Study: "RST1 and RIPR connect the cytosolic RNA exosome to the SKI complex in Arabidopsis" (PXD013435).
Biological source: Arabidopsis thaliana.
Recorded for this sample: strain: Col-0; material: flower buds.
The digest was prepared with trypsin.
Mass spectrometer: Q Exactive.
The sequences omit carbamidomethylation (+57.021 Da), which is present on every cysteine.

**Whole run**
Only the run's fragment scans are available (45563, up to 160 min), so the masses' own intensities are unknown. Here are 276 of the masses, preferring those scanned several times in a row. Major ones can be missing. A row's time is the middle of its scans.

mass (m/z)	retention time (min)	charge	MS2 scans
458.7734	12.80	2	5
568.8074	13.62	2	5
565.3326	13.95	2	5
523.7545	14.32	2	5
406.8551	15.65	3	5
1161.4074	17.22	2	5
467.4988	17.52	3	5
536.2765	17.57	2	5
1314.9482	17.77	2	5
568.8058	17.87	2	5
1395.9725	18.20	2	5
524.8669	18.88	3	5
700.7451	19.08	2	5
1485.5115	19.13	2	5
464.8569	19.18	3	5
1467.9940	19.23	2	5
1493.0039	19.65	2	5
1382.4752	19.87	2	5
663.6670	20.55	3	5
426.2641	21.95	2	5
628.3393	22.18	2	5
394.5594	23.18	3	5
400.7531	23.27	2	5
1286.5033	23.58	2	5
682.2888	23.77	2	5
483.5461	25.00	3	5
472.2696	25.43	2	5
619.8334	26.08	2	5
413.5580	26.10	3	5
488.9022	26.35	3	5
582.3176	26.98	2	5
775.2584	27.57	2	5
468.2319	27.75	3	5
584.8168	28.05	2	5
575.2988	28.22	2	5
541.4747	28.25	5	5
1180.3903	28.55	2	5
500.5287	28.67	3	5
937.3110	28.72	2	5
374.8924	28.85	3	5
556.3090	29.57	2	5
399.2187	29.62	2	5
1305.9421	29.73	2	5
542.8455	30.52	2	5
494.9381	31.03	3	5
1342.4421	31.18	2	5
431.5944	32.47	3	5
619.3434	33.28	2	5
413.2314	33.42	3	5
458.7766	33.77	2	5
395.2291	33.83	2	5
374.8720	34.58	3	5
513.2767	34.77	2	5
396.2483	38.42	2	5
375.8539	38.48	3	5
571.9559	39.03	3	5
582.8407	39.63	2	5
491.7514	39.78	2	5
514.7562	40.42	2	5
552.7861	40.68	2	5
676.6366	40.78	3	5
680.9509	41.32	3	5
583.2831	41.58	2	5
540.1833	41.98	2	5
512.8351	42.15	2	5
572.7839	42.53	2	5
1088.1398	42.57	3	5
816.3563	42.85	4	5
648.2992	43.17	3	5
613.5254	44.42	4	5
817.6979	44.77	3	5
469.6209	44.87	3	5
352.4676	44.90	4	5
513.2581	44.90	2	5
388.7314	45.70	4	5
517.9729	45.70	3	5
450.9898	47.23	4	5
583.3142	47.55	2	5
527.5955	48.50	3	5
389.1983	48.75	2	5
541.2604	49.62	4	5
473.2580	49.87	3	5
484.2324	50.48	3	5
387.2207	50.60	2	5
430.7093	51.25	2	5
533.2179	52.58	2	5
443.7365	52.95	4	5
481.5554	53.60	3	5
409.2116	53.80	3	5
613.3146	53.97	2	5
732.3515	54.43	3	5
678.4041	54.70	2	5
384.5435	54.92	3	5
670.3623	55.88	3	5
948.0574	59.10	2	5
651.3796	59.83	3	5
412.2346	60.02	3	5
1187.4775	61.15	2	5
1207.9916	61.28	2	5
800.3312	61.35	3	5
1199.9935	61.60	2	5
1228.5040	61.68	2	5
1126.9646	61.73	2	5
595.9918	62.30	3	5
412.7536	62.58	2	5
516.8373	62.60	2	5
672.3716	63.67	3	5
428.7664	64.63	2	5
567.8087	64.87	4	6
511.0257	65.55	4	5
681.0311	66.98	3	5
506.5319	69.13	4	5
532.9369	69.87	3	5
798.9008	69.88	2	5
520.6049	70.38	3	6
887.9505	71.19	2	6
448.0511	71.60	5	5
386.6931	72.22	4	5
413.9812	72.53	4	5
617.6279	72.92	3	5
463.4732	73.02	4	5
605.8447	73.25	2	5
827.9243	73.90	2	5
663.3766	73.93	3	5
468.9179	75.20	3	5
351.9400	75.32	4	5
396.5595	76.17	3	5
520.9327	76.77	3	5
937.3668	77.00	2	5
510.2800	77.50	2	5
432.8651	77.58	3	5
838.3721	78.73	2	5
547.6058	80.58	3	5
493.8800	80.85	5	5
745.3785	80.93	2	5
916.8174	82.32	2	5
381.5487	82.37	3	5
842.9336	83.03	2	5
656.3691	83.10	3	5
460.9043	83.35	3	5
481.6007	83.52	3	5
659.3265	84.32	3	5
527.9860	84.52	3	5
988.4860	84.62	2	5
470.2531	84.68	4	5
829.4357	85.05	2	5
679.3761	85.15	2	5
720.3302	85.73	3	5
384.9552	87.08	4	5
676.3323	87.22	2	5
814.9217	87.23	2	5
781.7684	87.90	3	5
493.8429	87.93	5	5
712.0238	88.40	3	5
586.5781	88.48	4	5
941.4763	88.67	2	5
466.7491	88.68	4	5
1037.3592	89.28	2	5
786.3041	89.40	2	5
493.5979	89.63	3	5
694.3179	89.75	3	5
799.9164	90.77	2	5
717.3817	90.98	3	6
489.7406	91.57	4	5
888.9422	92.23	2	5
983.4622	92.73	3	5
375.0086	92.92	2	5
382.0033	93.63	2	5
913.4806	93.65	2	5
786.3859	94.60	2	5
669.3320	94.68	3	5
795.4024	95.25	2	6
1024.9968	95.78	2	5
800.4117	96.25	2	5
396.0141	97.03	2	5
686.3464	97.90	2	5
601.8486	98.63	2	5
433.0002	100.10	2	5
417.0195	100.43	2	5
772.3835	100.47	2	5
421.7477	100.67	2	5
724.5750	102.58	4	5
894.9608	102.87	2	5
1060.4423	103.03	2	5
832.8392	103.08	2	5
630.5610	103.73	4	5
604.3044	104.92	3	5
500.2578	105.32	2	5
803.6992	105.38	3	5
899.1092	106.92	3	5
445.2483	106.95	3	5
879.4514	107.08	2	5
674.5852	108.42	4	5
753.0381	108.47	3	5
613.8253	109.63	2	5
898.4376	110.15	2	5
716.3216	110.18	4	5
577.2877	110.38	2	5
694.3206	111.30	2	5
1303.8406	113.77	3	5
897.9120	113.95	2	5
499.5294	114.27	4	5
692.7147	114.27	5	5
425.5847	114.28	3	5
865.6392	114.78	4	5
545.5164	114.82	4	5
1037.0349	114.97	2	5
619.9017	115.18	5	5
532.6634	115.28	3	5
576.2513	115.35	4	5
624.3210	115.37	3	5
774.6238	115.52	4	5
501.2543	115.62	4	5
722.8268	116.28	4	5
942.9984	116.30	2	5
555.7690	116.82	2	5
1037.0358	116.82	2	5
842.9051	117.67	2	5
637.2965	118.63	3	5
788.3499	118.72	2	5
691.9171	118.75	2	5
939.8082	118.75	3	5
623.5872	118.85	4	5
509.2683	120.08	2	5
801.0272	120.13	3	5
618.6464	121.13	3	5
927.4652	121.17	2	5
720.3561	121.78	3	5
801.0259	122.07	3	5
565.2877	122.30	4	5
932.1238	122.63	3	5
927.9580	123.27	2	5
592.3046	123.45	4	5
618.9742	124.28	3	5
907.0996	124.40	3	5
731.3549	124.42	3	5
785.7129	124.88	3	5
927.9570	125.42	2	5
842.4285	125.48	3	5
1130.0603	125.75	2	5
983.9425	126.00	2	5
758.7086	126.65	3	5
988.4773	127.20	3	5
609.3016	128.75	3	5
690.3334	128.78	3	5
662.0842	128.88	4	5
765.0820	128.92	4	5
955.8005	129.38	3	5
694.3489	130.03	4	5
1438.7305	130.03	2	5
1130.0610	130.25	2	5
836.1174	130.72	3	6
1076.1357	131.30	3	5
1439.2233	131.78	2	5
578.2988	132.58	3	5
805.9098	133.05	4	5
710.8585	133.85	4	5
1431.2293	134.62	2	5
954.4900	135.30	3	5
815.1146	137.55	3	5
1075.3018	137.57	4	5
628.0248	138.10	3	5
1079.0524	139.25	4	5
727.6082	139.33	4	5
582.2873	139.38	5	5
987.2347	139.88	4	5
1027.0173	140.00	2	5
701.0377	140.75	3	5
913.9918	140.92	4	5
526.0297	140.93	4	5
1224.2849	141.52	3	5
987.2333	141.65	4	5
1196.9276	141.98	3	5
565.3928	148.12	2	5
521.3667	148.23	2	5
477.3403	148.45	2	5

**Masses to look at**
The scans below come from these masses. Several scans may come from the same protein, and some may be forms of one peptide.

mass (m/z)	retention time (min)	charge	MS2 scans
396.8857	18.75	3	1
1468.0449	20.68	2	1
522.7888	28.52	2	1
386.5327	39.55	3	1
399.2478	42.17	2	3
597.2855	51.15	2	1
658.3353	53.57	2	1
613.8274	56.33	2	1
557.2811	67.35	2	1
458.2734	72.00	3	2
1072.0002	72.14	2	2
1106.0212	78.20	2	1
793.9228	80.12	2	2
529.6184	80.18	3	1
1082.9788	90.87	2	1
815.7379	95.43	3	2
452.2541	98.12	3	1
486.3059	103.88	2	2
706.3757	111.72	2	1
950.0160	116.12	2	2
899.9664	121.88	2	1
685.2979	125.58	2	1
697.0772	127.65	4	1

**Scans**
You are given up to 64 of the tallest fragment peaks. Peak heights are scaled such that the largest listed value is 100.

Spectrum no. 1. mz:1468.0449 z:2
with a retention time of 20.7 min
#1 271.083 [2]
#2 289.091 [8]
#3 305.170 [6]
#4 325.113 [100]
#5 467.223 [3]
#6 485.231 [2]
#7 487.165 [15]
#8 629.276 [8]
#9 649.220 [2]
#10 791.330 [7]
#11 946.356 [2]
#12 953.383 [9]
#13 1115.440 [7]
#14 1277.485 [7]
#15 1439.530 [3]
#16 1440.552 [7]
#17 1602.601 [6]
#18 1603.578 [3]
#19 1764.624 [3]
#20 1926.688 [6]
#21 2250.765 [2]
Ions assigned: none made
Hits: unknown

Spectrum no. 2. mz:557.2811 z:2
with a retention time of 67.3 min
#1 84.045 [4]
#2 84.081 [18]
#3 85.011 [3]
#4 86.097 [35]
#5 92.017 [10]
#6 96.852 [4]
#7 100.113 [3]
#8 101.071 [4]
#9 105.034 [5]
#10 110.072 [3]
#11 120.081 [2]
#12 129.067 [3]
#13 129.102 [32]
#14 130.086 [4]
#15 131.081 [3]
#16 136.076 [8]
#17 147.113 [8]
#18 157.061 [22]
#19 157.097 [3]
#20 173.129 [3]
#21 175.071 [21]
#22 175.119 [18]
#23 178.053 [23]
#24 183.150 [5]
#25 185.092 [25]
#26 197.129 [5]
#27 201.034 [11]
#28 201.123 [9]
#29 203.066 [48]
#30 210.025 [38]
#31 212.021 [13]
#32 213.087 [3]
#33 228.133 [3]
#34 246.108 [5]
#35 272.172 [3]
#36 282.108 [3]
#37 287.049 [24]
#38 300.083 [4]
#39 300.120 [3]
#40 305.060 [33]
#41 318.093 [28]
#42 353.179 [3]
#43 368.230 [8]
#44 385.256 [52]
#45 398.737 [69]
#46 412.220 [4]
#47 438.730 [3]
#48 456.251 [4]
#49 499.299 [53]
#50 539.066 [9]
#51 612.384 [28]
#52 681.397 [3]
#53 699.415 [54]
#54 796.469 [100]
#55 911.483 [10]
Ions assigned:
86.10: imm L/I
157.10: int(PS-CO)
173.13: int(SL-CO)
175.07: a2
175.12: y1
185.09: int(PS)
201.12: int(SL)
203.07: b2
213.09: int(DP)
228.13: int(LN)
282.11: int(DPS-H2O)
300.08: b3-H2O
300.12: int(DPS)
318.09: b3
368.23: y3-NH3
385.26: y3
398.74: y7 2+
412.22: int(PSLN)
456.25: y8 2+
499.30: y4
612.38: y5
699.42: y6
796.47: y7
Hits:
* SDDPSLNPIR	99%

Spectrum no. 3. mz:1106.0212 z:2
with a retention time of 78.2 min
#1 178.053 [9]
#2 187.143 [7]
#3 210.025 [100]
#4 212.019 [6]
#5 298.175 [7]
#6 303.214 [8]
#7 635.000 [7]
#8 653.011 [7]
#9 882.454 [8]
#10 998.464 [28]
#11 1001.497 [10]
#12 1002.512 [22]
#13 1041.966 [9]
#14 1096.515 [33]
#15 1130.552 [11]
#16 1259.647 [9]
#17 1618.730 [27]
Ions assigned: none made
Hits: none found

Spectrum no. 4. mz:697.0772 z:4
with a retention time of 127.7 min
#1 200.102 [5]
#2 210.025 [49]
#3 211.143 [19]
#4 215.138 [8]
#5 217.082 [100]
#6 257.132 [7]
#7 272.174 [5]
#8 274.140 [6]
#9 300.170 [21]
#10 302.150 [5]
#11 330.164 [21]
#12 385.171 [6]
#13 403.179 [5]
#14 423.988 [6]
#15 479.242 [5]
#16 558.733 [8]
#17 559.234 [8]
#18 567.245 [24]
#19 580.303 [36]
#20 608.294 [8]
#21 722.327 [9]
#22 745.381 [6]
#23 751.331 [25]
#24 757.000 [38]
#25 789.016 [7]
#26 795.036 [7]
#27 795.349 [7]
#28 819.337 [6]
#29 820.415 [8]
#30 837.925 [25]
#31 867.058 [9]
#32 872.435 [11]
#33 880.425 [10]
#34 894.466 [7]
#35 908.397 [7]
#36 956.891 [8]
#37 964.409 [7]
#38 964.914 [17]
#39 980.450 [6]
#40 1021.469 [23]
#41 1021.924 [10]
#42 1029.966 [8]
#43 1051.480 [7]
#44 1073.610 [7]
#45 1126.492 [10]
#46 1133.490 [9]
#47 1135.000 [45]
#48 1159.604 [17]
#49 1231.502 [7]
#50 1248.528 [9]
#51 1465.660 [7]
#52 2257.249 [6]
Ions assigned: none made
Hits: no reliable match

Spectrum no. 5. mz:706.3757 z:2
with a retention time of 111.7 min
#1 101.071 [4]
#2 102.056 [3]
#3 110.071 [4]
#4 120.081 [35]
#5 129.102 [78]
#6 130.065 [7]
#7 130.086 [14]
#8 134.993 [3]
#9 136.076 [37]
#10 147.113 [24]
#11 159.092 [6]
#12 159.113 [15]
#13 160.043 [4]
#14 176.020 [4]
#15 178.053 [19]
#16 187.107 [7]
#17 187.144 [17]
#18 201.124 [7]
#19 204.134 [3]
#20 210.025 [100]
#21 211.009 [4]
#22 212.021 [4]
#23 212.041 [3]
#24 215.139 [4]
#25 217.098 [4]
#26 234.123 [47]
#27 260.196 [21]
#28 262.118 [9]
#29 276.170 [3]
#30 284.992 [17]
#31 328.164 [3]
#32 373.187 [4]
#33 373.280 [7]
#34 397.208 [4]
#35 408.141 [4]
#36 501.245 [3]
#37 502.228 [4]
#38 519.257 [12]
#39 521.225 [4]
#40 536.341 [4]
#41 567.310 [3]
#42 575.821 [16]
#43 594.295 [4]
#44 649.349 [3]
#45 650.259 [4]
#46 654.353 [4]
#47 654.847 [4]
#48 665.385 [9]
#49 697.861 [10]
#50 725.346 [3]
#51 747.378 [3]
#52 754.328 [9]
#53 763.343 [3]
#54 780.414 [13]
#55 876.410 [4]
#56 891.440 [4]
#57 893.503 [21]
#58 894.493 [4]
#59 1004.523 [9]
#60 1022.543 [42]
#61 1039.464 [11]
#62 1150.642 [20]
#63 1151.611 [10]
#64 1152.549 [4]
Ions assigned:
102.06: imm E
120.08: imm F
129.10: y1-H2O
130.09: y1-NH3
136.08: imm Y
147.11: y1
234.12: a2
260.20: y2
262.12: b2
276.17: int(FK)
373.19: b3-NH3
373.28: y3
408.14: int(DEY)
501.25: b4-H2O
502.23: b4-NH3
519.26: b4
521.23: int(IDEY)
536.34: y4
567.31: y9-NH3 2+
575.82: y9 2+
649.35: y10 2+
665.39: y5
697.86: prec-NH3 2+
747.38: b6
780.41: y6
876.41: b7
893.50: y7
1004.52: y8-H2O
1022.54: y8
1039.46: b8
1150.64: y9
1152.55: b9
Hits:
* NFKEIDEYLLK	99%

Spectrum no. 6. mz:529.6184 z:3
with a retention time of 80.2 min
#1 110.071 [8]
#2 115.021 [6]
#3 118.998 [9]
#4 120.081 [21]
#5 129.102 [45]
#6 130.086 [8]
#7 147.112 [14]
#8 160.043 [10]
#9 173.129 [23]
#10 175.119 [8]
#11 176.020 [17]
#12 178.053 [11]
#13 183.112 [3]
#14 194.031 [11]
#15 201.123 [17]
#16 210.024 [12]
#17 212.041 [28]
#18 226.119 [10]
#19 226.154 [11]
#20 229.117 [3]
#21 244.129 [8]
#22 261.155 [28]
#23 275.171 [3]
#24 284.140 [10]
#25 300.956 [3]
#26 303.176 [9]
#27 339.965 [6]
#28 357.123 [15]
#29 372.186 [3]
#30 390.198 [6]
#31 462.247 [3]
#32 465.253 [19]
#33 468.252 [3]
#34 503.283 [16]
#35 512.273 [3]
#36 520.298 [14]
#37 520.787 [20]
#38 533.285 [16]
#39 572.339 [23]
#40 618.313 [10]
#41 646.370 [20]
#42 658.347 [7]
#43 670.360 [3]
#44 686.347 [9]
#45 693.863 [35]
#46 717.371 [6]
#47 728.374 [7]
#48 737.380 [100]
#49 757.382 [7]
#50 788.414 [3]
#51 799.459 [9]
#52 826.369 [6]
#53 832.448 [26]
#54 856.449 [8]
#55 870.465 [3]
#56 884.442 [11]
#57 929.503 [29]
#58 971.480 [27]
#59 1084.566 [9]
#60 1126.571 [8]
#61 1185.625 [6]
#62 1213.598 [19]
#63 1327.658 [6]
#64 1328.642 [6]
Ions assigned:
129.10: y1-H2O
130.09: y1-NH3
147.11: y1
173.13: a2
183.11: b2-H2O
201.12: b2
244.13: y2-NH3
261.16: y2
372.19: y3-H2O
390.20: y3
503.28: y4
618.31: y5
658.35: y11 2+
693.86: y12 2+
717.37: y6
728.37: y13-H2O 2+
737.38: y13 2+
788.41: y7
870.47: b8
1084.57: b10
Hits:
* ISAERIEAVDLENK	99%

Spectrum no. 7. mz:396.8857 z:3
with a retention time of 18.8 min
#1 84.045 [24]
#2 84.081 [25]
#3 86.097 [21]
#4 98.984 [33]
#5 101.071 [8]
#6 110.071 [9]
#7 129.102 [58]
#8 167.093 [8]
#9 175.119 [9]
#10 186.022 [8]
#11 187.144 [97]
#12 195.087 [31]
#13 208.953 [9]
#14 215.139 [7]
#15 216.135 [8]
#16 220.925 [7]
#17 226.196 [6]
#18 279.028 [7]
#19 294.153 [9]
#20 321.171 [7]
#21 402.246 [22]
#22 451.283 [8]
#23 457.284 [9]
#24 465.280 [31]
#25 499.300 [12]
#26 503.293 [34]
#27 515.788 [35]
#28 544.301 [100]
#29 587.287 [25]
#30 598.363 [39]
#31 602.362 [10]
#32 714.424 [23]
Ions assigned:
84.05: imm Q-NH3
101.07: imm Q
175.12: y1
294.15: b6 2+
402.25: y3
503.29: y4
515.79: y9 2+
544.30: y10 2+
587.29: b6
602.36: y5
Hits:
* TGSRGQVTQVR	99%

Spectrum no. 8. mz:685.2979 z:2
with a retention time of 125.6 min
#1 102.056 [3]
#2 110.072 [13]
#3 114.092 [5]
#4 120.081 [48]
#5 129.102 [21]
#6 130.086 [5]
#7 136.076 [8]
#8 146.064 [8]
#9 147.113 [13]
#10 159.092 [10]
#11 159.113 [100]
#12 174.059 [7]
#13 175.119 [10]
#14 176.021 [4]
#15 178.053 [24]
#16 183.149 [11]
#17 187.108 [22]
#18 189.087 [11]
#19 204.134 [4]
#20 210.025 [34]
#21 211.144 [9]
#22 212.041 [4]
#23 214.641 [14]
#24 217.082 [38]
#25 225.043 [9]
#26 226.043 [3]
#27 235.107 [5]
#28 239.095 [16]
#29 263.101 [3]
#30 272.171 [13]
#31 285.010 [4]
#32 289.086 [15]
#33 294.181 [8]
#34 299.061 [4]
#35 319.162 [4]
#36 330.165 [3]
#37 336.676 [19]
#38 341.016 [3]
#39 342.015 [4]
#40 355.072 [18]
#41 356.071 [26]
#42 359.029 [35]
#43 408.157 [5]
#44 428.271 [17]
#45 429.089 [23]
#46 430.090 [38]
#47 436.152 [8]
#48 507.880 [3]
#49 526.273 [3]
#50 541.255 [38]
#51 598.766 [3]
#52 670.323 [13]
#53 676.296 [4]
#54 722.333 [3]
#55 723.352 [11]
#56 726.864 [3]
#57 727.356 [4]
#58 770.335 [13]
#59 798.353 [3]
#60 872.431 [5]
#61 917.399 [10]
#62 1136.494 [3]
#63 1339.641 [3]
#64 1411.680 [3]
Ions assigned:
102.06: imm E
120.08: imm F
146.06: a1
174.06: b1
175.12: y1
272.17: y2
289.09: b2
336.68: y5 2+
408.16: a3
428.27: y3
436.15: b3
526.27: y4-NH3
541.26: y8 2+
598.77: y9 2+
676.30: prec-H2O 2+
770.34: y6-NH3
917.40: y7-NH3
Hits:
* [Acetyl]-MDFFDEDRPR	99%

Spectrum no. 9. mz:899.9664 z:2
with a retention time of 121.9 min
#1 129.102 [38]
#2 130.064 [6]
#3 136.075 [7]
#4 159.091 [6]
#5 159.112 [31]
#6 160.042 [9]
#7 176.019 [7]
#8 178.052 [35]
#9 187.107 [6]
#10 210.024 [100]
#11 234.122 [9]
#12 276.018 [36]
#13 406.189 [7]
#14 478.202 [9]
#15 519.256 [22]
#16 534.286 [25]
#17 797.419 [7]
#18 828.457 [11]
Ions assigned:
136.08: imm Y
234.12: a2
406.19: y4
519.26: b4
534.29: y5
Hits:
* NFKEIDEYLLKQTSA	60%
* another sequence or form	40%

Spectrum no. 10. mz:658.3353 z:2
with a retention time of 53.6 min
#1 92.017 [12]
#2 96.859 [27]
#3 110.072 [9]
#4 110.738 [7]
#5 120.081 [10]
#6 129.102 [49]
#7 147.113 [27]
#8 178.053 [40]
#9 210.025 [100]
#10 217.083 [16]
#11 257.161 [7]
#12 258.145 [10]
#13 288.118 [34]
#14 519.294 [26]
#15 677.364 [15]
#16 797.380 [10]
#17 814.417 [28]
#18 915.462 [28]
Ions assigned:
110.07: imm H
120.08: imm F
129.10: y1-H2O
147.11: y1
217.08: b2
257.16: y2-H2O
258.15: y2-NH3
288.12: b3
519.29: y4
677.36: y6
797.38: b8
814.42: y7
915.46: y8
Hits:
* SEAITHGTPFQK	99%

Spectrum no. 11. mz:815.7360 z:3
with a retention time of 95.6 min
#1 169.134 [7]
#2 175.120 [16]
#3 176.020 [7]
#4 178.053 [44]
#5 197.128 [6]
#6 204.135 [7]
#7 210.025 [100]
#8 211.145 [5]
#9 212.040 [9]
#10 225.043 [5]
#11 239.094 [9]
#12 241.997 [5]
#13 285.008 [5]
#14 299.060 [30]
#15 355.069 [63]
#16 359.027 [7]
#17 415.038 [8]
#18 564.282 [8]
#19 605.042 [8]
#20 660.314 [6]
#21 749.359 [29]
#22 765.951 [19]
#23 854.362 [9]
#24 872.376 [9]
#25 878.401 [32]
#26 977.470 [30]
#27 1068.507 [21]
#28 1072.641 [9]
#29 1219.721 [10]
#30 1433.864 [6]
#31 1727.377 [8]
Ions assigned:
204.14: y2
564.28: y5
749.36: y8
854.36: b9-H2O
872.38: b9
878.40: y9
977.47: y10
1068.51: b11
Hits:
* THEAASSTSPVVSTLVEGGATCVGK	90%

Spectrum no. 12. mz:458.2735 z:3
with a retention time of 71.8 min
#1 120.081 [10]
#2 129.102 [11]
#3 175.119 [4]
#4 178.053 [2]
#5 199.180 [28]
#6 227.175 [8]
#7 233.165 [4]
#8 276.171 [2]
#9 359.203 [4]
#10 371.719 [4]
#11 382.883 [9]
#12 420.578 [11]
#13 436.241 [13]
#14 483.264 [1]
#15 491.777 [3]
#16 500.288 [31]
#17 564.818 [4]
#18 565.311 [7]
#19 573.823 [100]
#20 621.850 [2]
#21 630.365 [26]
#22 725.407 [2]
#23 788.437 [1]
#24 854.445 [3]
Ions assigned:
120.08: imm F
175.12: y1
199.18: a2
227.18: b2
276.17: int(FK)
359.20: y3
371.72: y6 2+
382.88: y9 3+
420.58: y10 3+
436.24: y7 2+
491.78: y8-NH3 2+
500.29: y8 2+
564.82: y9-H2O 2+
565.31: y9-NH3 2+
573.82: y9 2+
621.85: y10-NH3 2+
630.37: y10 2+
725.41: y6-NH3
854.45: y7-NH3
Hits:
* LLFKENLRPSR	99%

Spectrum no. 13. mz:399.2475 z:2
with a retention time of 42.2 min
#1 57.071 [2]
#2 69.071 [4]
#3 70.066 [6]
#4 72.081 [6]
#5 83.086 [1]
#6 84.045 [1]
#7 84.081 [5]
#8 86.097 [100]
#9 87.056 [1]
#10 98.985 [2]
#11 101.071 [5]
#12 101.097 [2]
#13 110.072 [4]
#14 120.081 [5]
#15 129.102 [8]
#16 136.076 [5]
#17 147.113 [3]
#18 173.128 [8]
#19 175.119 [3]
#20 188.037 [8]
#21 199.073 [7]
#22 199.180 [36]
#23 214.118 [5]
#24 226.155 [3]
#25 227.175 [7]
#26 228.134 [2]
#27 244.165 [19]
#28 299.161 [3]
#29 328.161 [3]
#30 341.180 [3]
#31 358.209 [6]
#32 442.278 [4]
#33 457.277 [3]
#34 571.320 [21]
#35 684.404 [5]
Ions assigned:
70.07: imm P
72.08: imm V
84.08: imm K-NH3
86.10: imm L/I
87.06: imm N
129.10: y1-H2O
147.11: y1
199.18: a2
214.12: int(NV)
226.16: y2-H2O
227.18: b2
228.13: int(IN)
244.17: y2
328.16: int(NVN)
341.18: y3-NH3
358.21: y3
457.28: y4
571.32: y5
684.40: y6
Hits:
* IINVNPK	99%

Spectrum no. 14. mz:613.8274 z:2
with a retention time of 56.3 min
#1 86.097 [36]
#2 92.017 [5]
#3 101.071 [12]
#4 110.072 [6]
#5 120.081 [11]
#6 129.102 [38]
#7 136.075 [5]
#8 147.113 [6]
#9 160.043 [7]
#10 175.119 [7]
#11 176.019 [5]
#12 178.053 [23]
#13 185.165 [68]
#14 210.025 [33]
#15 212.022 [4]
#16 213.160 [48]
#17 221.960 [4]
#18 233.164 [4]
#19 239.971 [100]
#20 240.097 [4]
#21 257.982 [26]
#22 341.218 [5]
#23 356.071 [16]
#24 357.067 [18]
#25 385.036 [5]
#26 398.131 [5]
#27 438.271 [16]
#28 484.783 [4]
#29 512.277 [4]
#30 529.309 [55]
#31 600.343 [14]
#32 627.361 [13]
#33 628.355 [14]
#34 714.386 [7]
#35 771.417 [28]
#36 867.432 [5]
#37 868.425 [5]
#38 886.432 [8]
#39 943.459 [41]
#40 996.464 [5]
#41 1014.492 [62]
Ions assigned:
86.10: imm L/I
175.12: y1
185.17: a2
213.16: b2
341.22: b4
512.28: y5-NH3
529.31: y5
600.34: y6
714.39: y7
771.42: y8
868.43: y9-H2O
886.43: y9
943.46: y10
1014.49: y11
Hits:
* VLAGDGNAPGSIR	99%

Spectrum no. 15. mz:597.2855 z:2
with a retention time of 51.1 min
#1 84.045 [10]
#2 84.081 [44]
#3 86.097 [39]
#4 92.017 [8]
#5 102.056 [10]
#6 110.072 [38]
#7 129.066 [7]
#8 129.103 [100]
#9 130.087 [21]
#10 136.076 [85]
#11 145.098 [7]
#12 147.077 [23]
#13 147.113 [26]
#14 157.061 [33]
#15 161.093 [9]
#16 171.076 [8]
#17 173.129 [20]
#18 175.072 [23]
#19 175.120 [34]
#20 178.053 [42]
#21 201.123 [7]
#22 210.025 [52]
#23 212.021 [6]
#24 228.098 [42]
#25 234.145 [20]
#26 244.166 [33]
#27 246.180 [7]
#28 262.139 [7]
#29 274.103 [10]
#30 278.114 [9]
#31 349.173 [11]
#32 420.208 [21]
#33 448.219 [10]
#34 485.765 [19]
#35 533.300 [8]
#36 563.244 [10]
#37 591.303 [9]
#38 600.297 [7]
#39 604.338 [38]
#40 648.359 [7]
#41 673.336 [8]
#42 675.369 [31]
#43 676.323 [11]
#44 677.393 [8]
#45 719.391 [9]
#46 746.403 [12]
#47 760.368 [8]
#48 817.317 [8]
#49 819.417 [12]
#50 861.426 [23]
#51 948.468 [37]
Ions assigned:
84.08: imm K-NH3
86.10: imm L/I
129.10: y1-H2O
130.09: y1-NH3
147.08: a2
147.11: y1
157.06: b2-H2O
175.07: b2
228.10: b3-H2O
234.15: y2
274.10: int(ASD)
349.17: y3
420.21: y4
533.30: y5
604.34: y6
675.37: y7
746.40: y8
861.43: y9
948.47: y10
Hits:
* SSASDAAAIADSK	99%

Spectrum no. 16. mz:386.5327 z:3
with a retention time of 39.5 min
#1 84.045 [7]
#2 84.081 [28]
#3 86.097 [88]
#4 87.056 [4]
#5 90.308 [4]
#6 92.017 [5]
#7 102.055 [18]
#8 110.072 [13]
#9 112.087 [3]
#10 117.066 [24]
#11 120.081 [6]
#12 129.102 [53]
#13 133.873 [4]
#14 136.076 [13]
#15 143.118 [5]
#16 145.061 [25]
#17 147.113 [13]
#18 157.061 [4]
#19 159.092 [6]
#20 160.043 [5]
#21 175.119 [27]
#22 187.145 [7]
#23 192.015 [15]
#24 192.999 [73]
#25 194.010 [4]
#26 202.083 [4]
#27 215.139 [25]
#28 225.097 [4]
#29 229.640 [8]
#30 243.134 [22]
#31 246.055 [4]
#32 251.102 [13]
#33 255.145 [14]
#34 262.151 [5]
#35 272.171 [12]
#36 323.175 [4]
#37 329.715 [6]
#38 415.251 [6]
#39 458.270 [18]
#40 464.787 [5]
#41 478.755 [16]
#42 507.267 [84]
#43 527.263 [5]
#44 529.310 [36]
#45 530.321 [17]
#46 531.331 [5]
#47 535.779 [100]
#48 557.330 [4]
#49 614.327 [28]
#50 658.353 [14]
Ions assigned:
112.09: imm R-NH3
117.07: a2
145.06: b2
159.09: imm W
175.12: y1
202.08: b3
255.15: y2-NH3
272.17: y2
478.76: y8 2+
507.27: y9 2+
527.26: y10-NH3 2+
535.78: y10 2+
614.33: y6
Hits:
* SGGWRPSSAPR	99%

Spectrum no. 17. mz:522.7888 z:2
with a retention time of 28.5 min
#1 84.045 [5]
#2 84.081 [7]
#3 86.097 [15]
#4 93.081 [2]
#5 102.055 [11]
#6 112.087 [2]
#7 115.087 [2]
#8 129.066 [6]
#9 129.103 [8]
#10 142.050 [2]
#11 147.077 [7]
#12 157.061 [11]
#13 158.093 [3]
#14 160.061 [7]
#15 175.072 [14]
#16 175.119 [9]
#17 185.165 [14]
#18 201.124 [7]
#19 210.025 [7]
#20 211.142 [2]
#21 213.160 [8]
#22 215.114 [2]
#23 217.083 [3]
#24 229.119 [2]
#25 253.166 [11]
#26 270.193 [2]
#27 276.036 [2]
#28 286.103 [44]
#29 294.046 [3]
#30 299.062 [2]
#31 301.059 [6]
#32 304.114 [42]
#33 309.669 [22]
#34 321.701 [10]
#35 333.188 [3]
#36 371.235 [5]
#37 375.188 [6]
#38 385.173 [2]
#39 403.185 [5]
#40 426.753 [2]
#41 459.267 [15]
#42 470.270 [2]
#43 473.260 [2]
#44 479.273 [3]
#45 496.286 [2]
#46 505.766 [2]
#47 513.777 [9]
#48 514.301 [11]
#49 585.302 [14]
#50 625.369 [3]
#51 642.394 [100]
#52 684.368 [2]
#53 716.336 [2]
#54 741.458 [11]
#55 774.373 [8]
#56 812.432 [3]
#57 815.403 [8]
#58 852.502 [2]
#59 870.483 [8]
Ions assigned:
84.05: imm E-H2O
84.08: imm K-NH3
86.10: imm L/I
102.06: imm E
112.09: imm R-NH3
129.10: y1-H2O
147.08: a2
157.06: b2-H2O
175.07: b2
201.12: int(EV-CO)
211.14: int(PI)
217.08: int(SE)
229.12: int(EV)
270.19: int(IR)
286.10: b3-H2O
304.11: b3
321.70: y5 2+
371.24: y6 2+
375.19: a4
385.17: b4-H2O
403.19: b4
426.75: y7-H2O 2+
470.27: y8-H2O 2+
479.27: y8 2+
496.29: int(PIRE)
513.78: prec-H2O 2+
625.37: y5-NH3
642.39: y5
741.46: y6
852.50: y7-H2O
Hits:
* SSEVPIREK	98%

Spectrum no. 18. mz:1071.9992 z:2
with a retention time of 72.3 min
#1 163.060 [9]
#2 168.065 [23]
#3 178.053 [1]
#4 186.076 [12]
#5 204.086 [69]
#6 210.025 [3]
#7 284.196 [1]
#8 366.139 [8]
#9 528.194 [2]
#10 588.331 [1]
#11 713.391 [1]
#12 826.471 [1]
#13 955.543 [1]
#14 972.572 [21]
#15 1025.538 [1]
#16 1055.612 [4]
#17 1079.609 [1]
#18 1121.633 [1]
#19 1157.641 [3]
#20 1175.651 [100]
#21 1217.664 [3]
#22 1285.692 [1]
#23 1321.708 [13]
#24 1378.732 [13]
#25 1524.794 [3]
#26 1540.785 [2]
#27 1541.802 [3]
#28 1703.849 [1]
Ions assigned: none made
Hits: unassigned

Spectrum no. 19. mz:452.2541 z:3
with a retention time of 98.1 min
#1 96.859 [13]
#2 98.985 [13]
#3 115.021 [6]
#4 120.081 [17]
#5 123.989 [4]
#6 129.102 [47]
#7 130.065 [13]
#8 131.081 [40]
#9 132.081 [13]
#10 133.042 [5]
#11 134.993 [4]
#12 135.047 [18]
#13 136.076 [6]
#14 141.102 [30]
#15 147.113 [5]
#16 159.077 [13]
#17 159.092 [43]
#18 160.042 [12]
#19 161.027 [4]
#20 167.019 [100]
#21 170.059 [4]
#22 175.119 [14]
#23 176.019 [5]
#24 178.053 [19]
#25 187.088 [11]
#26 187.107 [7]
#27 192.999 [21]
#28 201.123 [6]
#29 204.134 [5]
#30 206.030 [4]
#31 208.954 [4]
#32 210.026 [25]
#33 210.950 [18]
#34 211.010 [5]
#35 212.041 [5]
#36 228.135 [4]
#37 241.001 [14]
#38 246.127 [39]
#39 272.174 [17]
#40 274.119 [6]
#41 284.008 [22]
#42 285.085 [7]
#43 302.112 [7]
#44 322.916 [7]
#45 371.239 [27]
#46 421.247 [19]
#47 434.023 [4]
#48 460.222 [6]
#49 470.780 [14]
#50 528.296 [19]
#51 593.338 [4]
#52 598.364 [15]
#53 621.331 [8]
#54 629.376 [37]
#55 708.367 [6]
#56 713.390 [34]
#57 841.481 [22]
Ions assigned:
159.09: imm W
175.12: y1
272.17: a2
371.24: y3
421.25: y7 2+
470.78: y8 2+
528.30: y9 2+
598.36: y5
621.33: y10 2+
713.39: y6
841.48: y7
Hits:
* LWDVKDNLPVR	99%

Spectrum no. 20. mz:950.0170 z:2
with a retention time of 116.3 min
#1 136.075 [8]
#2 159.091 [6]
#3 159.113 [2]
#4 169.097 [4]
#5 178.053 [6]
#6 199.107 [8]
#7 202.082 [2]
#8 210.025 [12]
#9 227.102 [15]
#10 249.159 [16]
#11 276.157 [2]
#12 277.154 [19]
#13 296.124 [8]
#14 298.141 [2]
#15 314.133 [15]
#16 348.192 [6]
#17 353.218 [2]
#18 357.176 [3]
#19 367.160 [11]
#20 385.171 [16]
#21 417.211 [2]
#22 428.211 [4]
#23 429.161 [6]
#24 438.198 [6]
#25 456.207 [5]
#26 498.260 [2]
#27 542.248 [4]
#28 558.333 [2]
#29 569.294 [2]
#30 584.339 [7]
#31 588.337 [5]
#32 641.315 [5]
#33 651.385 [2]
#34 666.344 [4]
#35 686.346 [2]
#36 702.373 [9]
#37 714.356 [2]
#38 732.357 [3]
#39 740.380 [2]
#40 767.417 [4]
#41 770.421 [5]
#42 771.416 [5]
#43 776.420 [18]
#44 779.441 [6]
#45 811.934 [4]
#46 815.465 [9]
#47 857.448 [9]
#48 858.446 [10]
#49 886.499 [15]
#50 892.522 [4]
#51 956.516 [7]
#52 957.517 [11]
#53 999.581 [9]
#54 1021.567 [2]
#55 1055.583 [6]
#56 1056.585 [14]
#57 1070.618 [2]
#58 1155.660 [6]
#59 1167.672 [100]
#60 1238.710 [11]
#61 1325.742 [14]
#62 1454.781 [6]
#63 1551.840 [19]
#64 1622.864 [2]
Ions assigned:
136.08: imm Y
169.10: int(AP)
199.11: int(PE-CO)
227.10: int(PE)
249.16: a2
276.16: y2
277.15: b2
296.12: int(PES-H2O)
298.14: int(APE)
314.13: int(PES)
348.19: b3
353.22: int(APAL)
385.17: int(APES)
584.34: y11 2+
588.34: y5
702.37: y6
732.36: b7
767.42: y15-H2O 2+
776.42: y15 2+
811.93: y16 2+
815.47: y7
886.50: y8
999.58: y9
1070.62: y10
1167.67: y11
1238.71: y12
1325.74: y13
1454.78: y14
1551.84: y15
1622.86: y16
Hits:
* LYAPESAPALALNAQIEK	99%

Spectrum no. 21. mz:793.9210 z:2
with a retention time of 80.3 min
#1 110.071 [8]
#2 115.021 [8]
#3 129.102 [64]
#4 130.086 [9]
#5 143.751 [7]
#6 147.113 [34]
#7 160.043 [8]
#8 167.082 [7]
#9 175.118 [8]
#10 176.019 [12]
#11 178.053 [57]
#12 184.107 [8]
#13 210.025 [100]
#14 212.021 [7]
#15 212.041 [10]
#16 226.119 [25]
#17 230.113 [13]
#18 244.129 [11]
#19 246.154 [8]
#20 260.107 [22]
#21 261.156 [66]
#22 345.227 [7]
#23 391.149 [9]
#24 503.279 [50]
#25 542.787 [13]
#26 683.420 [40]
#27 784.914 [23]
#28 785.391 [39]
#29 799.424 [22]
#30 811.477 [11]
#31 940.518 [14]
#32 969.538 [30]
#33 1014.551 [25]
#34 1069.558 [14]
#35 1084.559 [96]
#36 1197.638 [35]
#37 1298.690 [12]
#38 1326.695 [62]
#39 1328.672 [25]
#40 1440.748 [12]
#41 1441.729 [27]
Same neutral mass as scan 6, at another charge and at about the same time. Shared peaks include that scan's b10, y1, y2 and y4.
Ions assigned:
129.10: y1-H2O
130.09: y1-NH3
147.11: y1
244.13: y2-NH3
261.16: y2
503.28: y4
542.79: b10 2+
784.91: prec-H2O 2+
799.42: b7
969.54: b9
1084.56: b10
1197.64: b11
1298.69: a12
1326.70: b12
1440.75: b13
Hits:
* ISAERIEAVDLENK	90%

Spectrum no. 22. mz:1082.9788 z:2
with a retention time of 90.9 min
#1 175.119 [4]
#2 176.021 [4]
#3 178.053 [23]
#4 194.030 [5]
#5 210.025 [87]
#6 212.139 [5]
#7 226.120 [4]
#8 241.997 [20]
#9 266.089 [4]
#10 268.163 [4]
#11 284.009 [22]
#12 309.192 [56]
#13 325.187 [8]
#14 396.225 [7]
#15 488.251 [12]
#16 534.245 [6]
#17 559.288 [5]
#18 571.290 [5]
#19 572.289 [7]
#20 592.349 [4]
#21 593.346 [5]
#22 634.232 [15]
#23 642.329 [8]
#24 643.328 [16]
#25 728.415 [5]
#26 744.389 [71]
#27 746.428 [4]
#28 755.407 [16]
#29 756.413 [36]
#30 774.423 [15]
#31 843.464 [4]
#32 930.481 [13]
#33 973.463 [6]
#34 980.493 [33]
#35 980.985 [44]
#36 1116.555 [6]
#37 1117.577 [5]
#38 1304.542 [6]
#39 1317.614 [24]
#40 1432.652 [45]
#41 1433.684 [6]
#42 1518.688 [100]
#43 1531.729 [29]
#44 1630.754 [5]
Ions assigned:
175.12: y1
534.25: y4
634.23: b5
744.39: y6
843.46: y7
930.48: y8
1116.56: y10
1317.61: y12
1432.65: y13
1531.73: y14
Hits:
* MCENVVDSNGESVPLTEER	99%

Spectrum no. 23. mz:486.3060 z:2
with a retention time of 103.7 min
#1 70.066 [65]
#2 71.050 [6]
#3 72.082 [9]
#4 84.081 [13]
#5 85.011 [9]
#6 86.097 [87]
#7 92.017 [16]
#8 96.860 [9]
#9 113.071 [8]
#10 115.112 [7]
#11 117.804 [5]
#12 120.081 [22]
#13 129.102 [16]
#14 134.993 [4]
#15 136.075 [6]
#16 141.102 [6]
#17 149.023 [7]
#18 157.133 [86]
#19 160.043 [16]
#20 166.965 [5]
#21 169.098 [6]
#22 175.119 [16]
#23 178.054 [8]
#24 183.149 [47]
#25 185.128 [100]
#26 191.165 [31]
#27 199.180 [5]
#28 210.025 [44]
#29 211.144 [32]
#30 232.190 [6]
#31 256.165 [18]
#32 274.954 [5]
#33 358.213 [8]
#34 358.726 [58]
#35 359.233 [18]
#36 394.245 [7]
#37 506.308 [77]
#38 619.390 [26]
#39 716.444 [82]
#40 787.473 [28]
Ions assigned:
70.07: imm P
86.10: imm L/I
120.08: imm F
141.10: int(AP-CO)
157.13: a2
169.10: int(AP)
175.12: y1
183.15: int(PI-CO)
185.13: b2
211.14: int(PI)
256.17: b3
358.21: int(PIF)
358.73: y6 2+
394.25: y7 2+
506.31: y4
619.39: y5
716.44: y6
787.47: y7
Hits:
* ALAPIFIAR	99%

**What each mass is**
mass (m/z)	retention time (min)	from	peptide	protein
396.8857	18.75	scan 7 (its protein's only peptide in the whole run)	TGSRGQVTQVR	RPS28A (or a close relative) (rests on one peptide)
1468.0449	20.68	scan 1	unknown	-
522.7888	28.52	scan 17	SSEVPIREK	ACA4
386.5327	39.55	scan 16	SGGWRPSSAPR	OFUT1
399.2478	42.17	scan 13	IINVNPK	PPME1 (or a close relative)
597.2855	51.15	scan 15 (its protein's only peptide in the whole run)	SSASDAAAIADSK	Pre-mRNA-splicing factor 18 (A0A7G2DN75) (rests on one peptide)
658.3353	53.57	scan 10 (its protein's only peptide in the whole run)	SEAITHGTPFQK	TPC1 (rests on one peptide)
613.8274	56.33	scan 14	VLAGDGNAPGSIR	MLP423
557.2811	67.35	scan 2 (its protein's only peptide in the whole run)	SDDPSLNPIR	At5g09310 (rests on one peptide)
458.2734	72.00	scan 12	LLFKENLRPSR	ndhA
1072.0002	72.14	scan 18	unknown	-
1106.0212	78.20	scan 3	unknown	-
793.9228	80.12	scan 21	ISAERIEAVDLENK	MLP423
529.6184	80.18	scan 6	ISAERIEAVDLENK	MLP423
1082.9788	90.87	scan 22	MCENVVDSNGESVPLTEER	ACA4
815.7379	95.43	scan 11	THEAASSTSPVVSTLVEGGATCVGK	OEP64
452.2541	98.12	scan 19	LWDVKDNLPVR	COP1
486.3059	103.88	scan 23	ALAPIFIAR	OFUT1
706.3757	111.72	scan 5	NFKEIDEYLLK	MLP423
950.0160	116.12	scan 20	LYAPESAPALALNAQIEK	PSAF
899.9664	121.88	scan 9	NFKEIDEYLLKQTSA (uncertain)	MLP423, if the peptide is right
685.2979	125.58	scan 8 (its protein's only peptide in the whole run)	[Acetyl]-MDFFDEDRPR	MAMYB (rests on one peptide)
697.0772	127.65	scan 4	unknown	-

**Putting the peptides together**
- Scans 5, 6, 14 and 21: 3 peptides of MLP-like protein 423 (MLP423, Q93VR4). These scans cover residues 44-56, 69-82 and 141-151 of its 155 residues. Scan 9 may belong here too.
- Scans 16 and 23: 2 peptides of O-fucosyltransferase 1 (OFUT1, Q8W486). These scans cover residues 68-78 and 423-431 of its 519 residues.
- Scans 17 and 22: 2 peptides of Calcium-transporting ATPase 4, plasma membrane-type (ACA4, O22218). These scans cover residues 135-143 and 584-602 of its 1030 residues.